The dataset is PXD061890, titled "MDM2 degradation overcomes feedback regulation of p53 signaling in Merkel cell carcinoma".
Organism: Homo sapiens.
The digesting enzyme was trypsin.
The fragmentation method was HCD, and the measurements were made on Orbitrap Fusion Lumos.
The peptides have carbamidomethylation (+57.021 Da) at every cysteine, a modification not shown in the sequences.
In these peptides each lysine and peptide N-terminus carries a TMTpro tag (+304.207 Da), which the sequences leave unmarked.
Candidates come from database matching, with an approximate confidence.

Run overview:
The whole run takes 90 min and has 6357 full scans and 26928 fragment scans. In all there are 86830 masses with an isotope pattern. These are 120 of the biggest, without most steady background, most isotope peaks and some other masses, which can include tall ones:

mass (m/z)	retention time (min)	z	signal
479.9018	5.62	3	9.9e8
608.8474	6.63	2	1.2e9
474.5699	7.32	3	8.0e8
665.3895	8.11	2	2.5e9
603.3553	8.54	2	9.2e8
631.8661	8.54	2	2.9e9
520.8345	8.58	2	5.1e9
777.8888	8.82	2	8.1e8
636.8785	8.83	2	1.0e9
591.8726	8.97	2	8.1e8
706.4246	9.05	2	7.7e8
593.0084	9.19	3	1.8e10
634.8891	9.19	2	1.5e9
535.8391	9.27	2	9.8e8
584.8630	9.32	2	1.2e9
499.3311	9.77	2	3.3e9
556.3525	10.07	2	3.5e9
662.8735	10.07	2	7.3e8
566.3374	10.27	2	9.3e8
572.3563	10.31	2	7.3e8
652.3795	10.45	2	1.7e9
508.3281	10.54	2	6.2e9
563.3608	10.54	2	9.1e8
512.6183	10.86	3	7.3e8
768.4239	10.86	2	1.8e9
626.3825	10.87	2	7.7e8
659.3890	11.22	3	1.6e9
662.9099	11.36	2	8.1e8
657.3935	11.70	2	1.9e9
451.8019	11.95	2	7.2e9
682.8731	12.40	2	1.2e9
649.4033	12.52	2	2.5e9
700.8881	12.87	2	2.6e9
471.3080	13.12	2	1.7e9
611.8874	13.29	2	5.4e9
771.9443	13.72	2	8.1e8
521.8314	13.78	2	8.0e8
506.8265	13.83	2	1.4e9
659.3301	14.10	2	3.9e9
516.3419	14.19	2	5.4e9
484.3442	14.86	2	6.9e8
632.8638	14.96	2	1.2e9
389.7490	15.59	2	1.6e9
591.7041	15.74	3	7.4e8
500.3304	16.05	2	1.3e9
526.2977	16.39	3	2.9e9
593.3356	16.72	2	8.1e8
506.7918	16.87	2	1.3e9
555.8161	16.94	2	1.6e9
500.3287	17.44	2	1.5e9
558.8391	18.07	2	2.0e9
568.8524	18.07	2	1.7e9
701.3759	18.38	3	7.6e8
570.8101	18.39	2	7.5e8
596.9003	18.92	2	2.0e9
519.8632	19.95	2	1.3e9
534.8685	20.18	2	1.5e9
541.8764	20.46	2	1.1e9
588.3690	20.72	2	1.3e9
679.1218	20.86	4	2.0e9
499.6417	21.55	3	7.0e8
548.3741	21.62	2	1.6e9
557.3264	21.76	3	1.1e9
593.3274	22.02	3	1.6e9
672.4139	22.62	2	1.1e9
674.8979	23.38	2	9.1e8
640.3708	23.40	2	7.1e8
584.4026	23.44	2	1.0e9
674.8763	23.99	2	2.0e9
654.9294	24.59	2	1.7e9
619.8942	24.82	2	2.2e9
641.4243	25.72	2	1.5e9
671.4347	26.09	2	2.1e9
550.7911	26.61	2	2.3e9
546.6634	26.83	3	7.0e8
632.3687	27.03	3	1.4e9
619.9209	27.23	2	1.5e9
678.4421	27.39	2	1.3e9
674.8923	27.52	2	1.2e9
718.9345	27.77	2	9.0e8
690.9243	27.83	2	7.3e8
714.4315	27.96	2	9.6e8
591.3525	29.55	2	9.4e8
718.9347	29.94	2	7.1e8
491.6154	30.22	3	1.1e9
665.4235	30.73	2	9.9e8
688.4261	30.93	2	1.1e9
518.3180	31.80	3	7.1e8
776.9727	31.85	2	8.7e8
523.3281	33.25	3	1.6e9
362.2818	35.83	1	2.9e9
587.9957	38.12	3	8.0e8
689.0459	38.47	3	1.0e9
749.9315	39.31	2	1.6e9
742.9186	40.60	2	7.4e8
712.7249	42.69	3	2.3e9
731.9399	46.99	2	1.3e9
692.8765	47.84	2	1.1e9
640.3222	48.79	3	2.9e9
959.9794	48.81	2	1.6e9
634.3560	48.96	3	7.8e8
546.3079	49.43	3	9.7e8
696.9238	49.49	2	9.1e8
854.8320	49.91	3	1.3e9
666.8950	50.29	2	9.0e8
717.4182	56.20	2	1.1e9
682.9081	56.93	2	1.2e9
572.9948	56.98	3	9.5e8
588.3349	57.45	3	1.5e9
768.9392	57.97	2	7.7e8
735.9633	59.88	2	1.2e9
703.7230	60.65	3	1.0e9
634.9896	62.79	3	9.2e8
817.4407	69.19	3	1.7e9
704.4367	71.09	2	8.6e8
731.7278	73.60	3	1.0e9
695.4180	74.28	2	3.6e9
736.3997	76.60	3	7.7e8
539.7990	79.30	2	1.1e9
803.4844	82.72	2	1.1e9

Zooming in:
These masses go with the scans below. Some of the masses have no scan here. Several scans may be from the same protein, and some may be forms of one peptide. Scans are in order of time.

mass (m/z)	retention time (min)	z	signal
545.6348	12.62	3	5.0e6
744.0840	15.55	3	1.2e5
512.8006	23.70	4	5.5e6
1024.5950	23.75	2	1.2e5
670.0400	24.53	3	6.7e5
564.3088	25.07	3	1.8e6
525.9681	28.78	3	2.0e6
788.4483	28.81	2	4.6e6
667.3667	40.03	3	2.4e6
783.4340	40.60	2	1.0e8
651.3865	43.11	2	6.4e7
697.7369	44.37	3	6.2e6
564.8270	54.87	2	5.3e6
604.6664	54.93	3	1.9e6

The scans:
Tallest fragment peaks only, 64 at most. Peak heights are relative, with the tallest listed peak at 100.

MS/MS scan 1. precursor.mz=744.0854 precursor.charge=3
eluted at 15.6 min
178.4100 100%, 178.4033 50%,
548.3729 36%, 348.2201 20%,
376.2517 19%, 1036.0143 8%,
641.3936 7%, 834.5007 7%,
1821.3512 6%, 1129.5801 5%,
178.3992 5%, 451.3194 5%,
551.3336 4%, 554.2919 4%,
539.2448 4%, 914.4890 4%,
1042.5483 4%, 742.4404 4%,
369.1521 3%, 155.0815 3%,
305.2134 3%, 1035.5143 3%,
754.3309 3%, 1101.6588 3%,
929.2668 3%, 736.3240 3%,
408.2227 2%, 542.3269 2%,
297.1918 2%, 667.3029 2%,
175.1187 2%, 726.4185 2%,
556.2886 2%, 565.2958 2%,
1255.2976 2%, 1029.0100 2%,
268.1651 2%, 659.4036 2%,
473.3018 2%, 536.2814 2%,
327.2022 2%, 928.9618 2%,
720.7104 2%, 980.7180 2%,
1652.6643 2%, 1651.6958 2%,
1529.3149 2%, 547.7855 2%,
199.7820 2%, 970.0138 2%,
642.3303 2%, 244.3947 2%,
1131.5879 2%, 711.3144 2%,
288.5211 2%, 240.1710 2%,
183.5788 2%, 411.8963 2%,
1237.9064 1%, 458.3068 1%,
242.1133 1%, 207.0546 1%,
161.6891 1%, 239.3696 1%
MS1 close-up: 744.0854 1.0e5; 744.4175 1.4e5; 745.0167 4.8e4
Best candidate: APPATGDQSPGLGTQPK, firm
Protein: Zinc finger ZZ-type and EF-hand domain-containing protein 1 (ZZEF1, O43149)
Assigned peaks:
242.1133,SPG internal
268.1651,PGL internal
305.2134,intact tag
376.2517,b1
451.3194,y1
473.3018,b2
539.2448,PPATGD internal
542.3269,y8-H2O++
548.3729,y2
551.3336,y8++
554.2919,PGLGTQ internal
641.3936,b4
659.4036,y3-NH3
742.4404,b5
834.5007,y5
914.4890,b7
1042.5483,b8
1101.6588,y8
1129.5801,b9

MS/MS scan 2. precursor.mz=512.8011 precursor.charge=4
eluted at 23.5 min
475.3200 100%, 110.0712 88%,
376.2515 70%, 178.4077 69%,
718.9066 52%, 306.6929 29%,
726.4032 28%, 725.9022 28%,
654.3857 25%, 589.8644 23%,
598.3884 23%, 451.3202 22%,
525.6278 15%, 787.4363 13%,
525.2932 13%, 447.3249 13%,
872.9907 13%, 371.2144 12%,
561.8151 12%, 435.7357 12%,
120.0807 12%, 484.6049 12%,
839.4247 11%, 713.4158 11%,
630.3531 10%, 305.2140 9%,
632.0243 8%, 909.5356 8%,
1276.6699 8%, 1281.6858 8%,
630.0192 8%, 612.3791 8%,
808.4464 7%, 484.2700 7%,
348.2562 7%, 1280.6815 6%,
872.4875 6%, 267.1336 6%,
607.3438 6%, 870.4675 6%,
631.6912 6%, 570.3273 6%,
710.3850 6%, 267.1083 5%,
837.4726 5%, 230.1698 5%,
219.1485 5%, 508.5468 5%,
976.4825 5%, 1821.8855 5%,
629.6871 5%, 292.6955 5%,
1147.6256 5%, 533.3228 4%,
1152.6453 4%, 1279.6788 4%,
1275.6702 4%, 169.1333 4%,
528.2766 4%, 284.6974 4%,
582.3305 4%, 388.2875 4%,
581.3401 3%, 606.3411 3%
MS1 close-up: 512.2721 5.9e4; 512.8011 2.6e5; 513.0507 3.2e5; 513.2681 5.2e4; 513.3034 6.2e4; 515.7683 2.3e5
Best candidate: AVHEEIRPVDFK, firm
Protein: Zinc finger ZZ-type and EF-hand domain-containing protein 1 (ZZEF1, O43149)
Assigned peaks:
110.0712,H immonium
120.0807,F immonium
267.1083,HE internal
305.2140,intact tag
306.6929,b3++
348.2562,a1
371.2144,b4++
376.2515,b1
435.7357,b5++
447.3249,a2
451.3202,y1
475.3200,b2
484.2700,b10+++
484.6049,b10+++ isotope
508.5468,p-NH3++++
525.2932,y10+++
525.6278,y10+++ isotope
528.2766,EEIR internal
533.3228,y6++
561.8151,b7-NH3++
570.3273,b7++
589.8644,y7++
598.3884,y2
612.3791,b3
654.3857,y8++
713.4158,y3
718.9066,y9++
725.9022,b10++
726.4032,b10++ isotope
787.4363,y10++
870.4675,b5
909.5356,y5

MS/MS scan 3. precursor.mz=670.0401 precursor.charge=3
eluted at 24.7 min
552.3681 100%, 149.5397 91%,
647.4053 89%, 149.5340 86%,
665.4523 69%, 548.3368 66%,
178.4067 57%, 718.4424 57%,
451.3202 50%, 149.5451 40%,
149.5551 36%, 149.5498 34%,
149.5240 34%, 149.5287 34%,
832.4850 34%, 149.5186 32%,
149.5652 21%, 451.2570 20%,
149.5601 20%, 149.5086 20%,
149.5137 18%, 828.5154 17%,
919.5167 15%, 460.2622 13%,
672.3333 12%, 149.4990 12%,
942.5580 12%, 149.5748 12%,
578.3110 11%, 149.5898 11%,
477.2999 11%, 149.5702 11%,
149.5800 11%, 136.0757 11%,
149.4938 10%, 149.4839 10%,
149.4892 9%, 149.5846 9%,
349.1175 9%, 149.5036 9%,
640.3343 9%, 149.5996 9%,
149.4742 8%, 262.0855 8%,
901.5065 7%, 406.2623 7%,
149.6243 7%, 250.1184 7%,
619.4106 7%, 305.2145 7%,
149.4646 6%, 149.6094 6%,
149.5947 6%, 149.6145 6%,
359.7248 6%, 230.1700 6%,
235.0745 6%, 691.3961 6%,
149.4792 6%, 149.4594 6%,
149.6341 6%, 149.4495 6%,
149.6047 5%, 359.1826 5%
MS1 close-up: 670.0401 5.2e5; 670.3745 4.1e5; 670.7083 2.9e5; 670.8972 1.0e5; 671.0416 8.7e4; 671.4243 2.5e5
Best candidate: TAAVANSM(ox)NYLTK, firm
Protein: UDP-glucose:glycoprotein glucosyltransferase 1 (UGGT1, Q9NYU2)
Assigned peaks:
136.0757,Y immonium
305.2145,intact tag
349.1175,NSM(ox) internal
406.2623,b1
451.3202,y1
477.2999,b2
548.3368,b3
552.3681,y2
619.4106,a4
647.4053,b4
665.4523,y3
718.4424,b5
828.5154,y4
832.4850,b6
901.5065,b7-H2O
919.5167,b7
942.5580,y5

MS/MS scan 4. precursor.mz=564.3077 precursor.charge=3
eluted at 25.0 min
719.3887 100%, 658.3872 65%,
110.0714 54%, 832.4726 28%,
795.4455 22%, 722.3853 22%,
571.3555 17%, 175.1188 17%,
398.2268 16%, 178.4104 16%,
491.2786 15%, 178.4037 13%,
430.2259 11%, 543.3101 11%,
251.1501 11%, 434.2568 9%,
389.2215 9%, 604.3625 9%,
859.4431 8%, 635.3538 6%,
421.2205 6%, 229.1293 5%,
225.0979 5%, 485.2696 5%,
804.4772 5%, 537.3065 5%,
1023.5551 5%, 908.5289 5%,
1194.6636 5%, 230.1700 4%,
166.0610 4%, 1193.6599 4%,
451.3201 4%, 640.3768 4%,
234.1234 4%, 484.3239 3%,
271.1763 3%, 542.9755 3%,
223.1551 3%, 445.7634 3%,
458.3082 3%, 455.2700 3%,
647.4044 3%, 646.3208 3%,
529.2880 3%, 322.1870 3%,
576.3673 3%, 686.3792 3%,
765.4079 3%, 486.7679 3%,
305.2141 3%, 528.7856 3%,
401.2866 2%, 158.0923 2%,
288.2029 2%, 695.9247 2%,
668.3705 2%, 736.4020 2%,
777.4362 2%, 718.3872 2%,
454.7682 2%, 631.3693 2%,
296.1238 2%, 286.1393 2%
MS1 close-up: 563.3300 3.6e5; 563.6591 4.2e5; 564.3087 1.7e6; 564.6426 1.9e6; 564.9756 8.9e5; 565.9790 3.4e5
Best candidate: EGLDIHSSM(ox)ILR, firm
Protein: Zinc finger ZZ-type and EF-hand domain-containing protein 1 (ZZEF1, O43149)
Assigned peaks:
110.0714,H immonium
158.0923,y1-NH3
175.1188,y1
223.1551,IH-CO internal
225.0979,HS internal
251.1501,IH internal
271.1763,y2-NH3
286.1393,GLD internal
288.2029,y2
305.2141,intact tag
398.2268,y7-CH4SO++
401.2866,y3
421.2205,y7-H2O++
430.2259,y7++
434.2568,b1
454.7682,y8-CH4SO++
484.3239,y4-CH4SO
485.2696,b6++
486.7679,y8++
491.2786,b2
528.7856,b7++
529.2880,b7++ isotope
542.9755,p-CH4SO+++
571.3555,y5-CH4SO
576.3673,a3
604.3625,b3
635.3538,y5
658.3872,y6-CH4SO
719.3887,b4
722.3853,y6
795.4455,y7-CH4SO
804.4772,a5
832.4726,b5
859.4431,y7
908.5289,y8-CH4SO
1023.5551,y9-CH4SO
1193.6599,y11-CH4SO
1194.6636,y11-CH4SO isotope

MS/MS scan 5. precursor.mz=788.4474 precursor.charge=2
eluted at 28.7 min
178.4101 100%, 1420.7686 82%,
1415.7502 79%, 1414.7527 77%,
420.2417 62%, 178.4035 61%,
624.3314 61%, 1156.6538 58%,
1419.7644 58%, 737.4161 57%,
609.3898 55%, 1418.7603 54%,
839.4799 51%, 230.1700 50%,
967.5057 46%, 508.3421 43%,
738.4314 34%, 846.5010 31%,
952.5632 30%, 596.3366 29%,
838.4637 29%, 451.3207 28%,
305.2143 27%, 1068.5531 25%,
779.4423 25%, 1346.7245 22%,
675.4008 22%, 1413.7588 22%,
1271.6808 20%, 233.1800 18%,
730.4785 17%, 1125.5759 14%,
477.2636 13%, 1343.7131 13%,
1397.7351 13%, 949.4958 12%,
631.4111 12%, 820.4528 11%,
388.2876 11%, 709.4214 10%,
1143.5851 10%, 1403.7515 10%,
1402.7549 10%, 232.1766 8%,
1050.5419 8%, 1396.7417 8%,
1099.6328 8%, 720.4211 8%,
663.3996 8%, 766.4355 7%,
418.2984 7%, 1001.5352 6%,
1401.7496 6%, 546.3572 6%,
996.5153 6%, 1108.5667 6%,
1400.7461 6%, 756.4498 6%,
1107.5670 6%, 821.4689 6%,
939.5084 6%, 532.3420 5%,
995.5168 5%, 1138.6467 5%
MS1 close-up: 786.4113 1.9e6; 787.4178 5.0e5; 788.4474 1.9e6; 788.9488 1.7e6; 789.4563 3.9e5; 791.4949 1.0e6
Best candidate: DGFLTETGK, firm
Protein: Zinc finger ZZ-type and EF-hand domain-containing protein 1 (ZZEF1, O43149)
Assigned peaks:
305.2143,intact tag
420.2417,b1
451.3207,y1
477.2636,b2
508.3421,y2
596.3366,a3
609.3898,y3
624.3314,b3
709.4214,a4
720.4211,y4-H2O
737.4161,b4
738.4314,y4
779.4423,p-H2O++
820.4528,b5-H2O
821.4689,y5-H2O
838.4637,b5
839.4799,y5
939.5084,a6
949.4958,b6-H2O
952.5632,y6
967.5057,b6
1050.5419,b7-H2O
1068.5531,b7
1099.6328,y7
1107.5670,b8-H2O
1108.5667,b8-H2O isotope
1125.5759,b8
1138.6467,y8-H2O
1156.6538,y8

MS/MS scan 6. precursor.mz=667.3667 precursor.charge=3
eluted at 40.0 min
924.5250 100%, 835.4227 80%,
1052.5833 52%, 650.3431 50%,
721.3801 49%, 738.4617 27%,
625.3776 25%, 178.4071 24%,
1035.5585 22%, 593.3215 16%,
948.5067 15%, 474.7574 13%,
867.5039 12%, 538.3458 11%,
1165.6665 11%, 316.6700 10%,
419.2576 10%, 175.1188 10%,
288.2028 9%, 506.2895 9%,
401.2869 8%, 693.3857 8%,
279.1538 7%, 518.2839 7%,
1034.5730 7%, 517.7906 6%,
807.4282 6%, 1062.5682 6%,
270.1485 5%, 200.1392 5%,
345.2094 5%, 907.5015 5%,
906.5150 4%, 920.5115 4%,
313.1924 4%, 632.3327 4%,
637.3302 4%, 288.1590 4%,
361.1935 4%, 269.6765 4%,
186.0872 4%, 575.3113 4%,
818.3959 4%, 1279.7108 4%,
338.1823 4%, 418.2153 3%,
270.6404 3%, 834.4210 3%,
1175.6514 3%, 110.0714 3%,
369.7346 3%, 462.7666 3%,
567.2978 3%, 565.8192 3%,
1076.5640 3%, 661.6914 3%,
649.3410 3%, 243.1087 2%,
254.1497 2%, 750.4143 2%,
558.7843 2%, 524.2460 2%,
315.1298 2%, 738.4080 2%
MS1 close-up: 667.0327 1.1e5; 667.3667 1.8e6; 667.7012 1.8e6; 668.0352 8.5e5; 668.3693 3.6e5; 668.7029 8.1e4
Best candidate: NSSGANLQGELSHIIR, firm
Protein: Zinc finger ZZ-type and EF-hand domain-containing protein 1 (ZZEF1, O43149)
Assigned peaks:
110.0714,H immonium
175.1188,y1
186.0872,AN internal
243.1087,GAN internal
269.6765,y4++
288.2028,y2
313.1924,y5++
315.1298,QGE internal
338.1823,LSH internal
369.7346,y6++
401.2869,y3
419.2576,b1
462.7666,y8++
506.2895,b2
517.7906,y9-H2O++
518.2839,y9-NH3++
538.3458,y4
575.3113,b3-H2O
593.3215,b3
625.3776,y5
632.3327,b4-H2O
650.3431,b4
661.6914,p-NH3+++
693.3857,a5
721.3801,b5
738.4617,y6
807.4282,a6
818.3959,b6-NH3
835.4227,b6
867.5039,y7
906.5150,y8-H2O
907.5015,y8-NH3
920.5115,a7
924.5250,y8
948.5067,b7
1034.5730,y9-H2O
1035.5585,y9-NH3
1052.5833,y9
1076.5640,b8
1165.6665,y10
1279.7108,y11

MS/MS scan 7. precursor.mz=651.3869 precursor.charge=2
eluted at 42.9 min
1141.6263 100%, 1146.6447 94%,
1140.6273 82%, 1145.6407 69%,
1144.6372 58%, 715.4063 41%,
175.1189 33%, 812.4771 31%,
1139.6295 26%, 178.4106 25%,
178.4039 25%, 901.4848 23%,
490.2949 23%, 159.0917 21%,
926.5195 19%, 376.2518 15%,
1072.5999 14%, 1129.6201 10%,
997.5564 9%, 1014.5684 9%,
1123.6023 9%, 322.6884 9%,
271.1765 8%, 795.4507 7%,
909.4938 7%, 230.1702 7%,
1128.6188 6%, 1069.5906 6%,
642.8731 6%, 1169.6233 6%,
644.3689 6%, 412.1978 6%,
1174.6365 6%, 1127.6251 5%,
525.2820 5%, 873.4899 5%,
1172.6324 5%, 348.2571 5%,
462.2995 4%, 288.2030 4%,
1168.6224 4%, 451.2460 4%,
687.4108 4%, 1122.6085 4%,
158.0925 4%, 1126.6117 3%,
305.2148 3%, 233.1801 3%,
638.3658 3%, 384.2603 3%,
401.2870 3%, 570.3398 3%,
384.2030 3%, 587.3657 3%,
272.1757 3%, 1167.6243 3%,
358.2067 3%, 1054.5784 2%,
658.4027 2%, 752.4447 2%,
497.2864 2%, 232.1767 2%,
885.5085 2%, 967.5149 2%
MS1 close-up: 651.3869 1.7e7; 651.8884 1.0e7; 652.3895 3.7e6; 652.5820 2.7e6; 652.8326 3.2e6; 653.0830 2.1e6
Best candidate: ANPGAWILR, firm
Protein: UDP-glucose:glycoprotein glucosyltransferase 1 (UGGT1, Q9NYU2) (or a close relative)
Assigned peaks:
158.0925,y1-NH3
159.0917,W immonium
175.1189,y1
271.1765,y2-NH3
288.2030,y2
305.2148,intact tag
348.2571,a1
376.2518,b1
384.2603,y3-NH3
401.2870,y3
412.1978,PGAW internal
462.2995,a2
490.2949,b2
525.2820,PGAWI internal
570.3398,y4-NH3
587.3657,y4
638.3658,PGAWIL internal
642.8731,p-NH3++
644.3689,b4
658.4027,y5
687.4108,a5
715.4063,b5
795.4507,y7-NH3
812.4771,y7
873.4899,a6
901.4848,b6
909.4938,y8-NH3
926.5195,y8
1014.5684,b7

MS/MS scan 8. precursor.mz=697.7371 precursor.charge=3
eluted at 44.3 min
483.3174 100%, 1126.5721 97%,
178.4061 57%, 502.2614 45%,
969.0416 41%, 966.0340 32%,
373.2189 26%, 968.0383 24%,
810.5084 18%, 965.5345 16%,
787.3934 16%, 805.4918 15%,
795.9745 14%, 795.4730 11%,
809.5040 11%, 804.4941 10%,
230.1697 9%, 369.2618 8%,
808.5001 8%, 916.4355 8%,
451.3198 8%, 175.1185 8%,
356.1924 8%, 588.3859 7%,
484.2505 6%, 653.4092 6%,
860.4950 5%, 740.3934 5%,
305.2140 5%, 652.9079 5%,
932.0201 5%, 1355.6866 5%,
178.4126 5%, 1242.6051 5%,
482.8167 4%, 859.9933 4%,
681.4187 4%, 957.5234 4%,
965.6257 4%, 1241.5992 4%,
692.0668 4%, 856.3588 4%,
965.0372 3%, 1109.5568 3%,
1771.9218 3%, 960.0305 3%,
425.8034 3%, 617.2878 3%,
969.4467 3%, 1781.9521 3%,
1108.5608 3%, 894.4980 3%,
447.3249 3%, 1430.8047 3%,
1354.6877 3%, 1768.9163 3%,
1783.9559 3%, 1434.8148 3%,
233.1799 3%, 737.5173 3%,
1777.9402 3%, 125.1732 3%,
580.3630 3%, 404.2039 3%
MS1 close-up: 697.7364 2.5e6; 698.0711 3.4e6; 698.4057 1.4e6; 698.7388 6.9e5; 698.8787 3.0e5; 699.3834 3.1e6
Best candidate: KLDPLEGLDEPTR, firm
Protein: Zinc finger ZZ-type and EF-hand domain-containing protein 1 (ZZEF1, O43149)
Assigned peaks:
175.1185,y1
305.2140,intact tag
356.1924,y3-NH3
369.2618,b1++
373.2189,y3
425.8034,b2++
483.3174,b3++
484.2505,y4-H2O
502.2614,y4
588.3859,b5++
617.2878,y5
652.9079,b6++
653.4092,b6++ isotope
681.4187,b7++
692.0668,p-NH3+++
737.5173,b1
787.3934,y7
795.4730,b9++
795.9745,b9++ isotope
859.9933,b10++
860.4950,b10++ isotope
916.4355,y8
965.6257,b3
1108.5608,y10-H2O
1109.5568,y10-H2O isotope
1126.5721,y10
1241.5992,y11
1242.6051,y11 isotope
1354.6877,y12
1355.6866,y12 isotope

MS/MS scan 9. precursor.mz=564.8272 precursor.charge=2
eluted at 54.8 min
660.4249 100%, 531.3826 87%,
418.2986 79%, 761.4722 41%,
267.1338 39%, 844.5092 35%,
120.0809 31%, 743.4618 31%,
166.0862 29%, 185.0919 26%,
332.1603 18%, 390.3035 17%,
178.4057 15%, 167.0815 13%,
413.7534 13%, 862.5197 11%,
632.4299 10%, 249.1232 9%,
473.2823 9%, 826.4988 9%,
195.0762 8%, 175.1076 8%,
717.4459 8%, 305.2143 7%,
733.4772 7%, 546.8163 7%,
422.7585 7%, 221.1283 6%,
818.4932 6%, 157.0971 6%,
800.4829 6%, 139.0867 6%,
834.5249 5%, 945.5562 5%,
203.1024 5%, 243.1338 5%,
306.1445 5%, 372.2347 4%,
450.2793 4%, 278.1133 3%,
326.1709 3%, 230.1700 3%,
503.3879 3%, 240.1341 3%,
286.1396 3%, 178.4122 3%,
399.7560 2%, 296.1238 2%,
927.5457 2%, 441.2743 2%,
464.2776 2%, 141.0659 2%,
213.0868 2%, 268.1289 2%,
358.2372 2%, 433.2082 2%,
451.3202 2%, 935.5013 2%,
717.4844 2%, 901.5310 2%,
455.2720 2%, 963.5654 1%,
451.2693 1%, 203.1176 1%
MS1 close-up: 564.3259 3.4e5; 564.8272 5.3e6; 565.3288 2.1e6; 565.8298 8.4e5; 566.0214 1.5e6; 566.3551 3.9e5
Best candidate: ILETTTF, firm
Protein: UDP-glucose:glycoprotein glucosyltransferase 1 (UGGT1, Q9NYU2)
Assigned peaks:
120.0809,F immonium
166.0862,y1
175.1076,TT-CO internal
185.0919,TT-H2O internal
203.1024,TT internal
243.1338,LE internal
249.1232,y2-H2O
267.1338,y2
305.2143,intact tag
390.3035,a1
418.2986,b1
503.3879,a2
531.3826,b2
632.4299,a3
660.4249,b3
733.4772,a4
743.4618,b4-H2O
761.4722,b4
834.5249,a5
844.5092,b5-H2O
862.5197,b5
945.5562,b6-H2O
963.5654,b6

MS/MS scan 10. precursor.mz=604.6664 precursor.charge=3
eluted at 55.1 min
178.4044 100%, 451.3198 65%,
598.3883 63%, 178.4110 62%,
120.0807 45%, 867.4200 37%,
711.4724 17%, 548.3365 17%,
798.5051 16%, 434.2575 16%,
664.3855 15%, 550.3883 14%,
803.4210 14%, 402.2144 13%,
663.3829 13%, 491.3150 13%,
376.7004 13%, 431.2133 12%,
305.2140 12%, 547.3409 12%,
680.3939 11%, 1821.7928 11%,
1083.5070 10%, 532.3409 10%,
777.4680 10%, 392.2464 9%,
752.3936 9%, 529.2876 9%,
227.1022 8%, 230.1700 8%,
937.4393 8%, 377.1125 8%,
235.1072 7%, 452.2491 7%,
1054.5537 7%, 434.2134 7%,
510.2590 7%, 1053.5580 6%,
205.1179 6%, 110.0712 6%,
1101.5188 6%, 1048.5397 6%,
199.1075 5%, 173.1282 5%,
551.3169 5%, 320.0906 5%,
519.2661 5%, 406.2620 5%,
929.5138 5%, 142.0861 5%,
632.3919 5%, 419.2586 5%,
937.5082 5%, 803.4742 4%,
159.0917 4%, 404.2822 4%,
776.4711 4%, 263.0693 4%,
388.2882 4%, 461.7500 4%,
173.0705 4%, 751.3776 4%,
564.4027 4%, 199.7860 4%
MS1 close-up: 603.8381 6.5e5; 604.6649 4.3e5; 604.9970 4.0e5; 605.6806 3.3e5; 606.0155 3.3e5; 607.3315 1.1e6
Best candidate: SVGGM(ox)DFSLFK, firm
Protein: UDP-glucose:glycoprotein glucosyltransferase 1 (UGGT1, Q9NYU2)
Assigned peaks:
120.0807,F immonium
305.2140,intact tag
320.0906,GM(ox)D internal
377.1125,GGM(ox)D internal
392.2464,b1
451.3198,y1
491.3150,b2
548.3365,b3
598.3883,y2
711.4724,y3
752.3936,b5
798.5051,y4
803.4210,b6-CH4SO
867.4200,b6
1083.5070,b8-H2O
1101.5188,b8

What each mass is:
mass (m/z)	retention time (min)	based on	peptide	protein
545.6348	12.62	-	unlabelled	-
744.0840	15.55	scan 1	APPATGDQSPGLGTQPK	ZZEF1
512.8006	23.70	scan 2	AVHEEIRPVDFK	ZZEF1
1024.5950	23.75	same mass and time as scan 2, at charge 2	AVHEEIRPVDFK	ZZEF1
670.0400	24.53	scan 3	TAAVANSM(ox)NYLTK	UGGT1
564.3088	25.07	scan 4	EGLDIHSSM(ox)ILR	ZZEF1
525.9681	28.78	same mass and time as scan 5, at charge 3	DGFLTETGK	ZZEF1
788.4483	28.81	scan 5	DGFLTETGK	ZZEF1
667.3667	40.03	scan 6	NSSGANLQGELSHIIR	ZZEF1
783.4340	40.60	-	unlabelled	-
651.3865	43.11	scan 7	ANPGAWILR	UGGT1 (or a close relative)
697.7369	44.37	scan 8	KLDPLEGLDEPTR	ZZEF1
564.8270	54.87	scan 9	ILETTTF	UGGT1
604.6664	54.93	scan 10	SVGGM(ox)DFSLFK	UGGT1

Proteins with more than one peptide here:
- Scans 1, 2, 4, 5, 6 and 8: 6 peptides of Zinc finger ZZ-type and EF-hand domain-containing protein 1 (ZZEF1, O43149). These scans cover residues 142-157, 177-188, 557-565, 1480-1496, 2009-2020 and 2452-2464 of its 2961 residues.
- Scans 3, 7, 9 and 10: 4 peptides of UDP-glucose:glycoprotein glucosyltransferase 1 (UGGT1, Q9NYU2). These scans cover residues 659-665, 732-744, 852-862 and 1158-1166 of its 1555 residues. 1 of the peptides could also come from a close relative.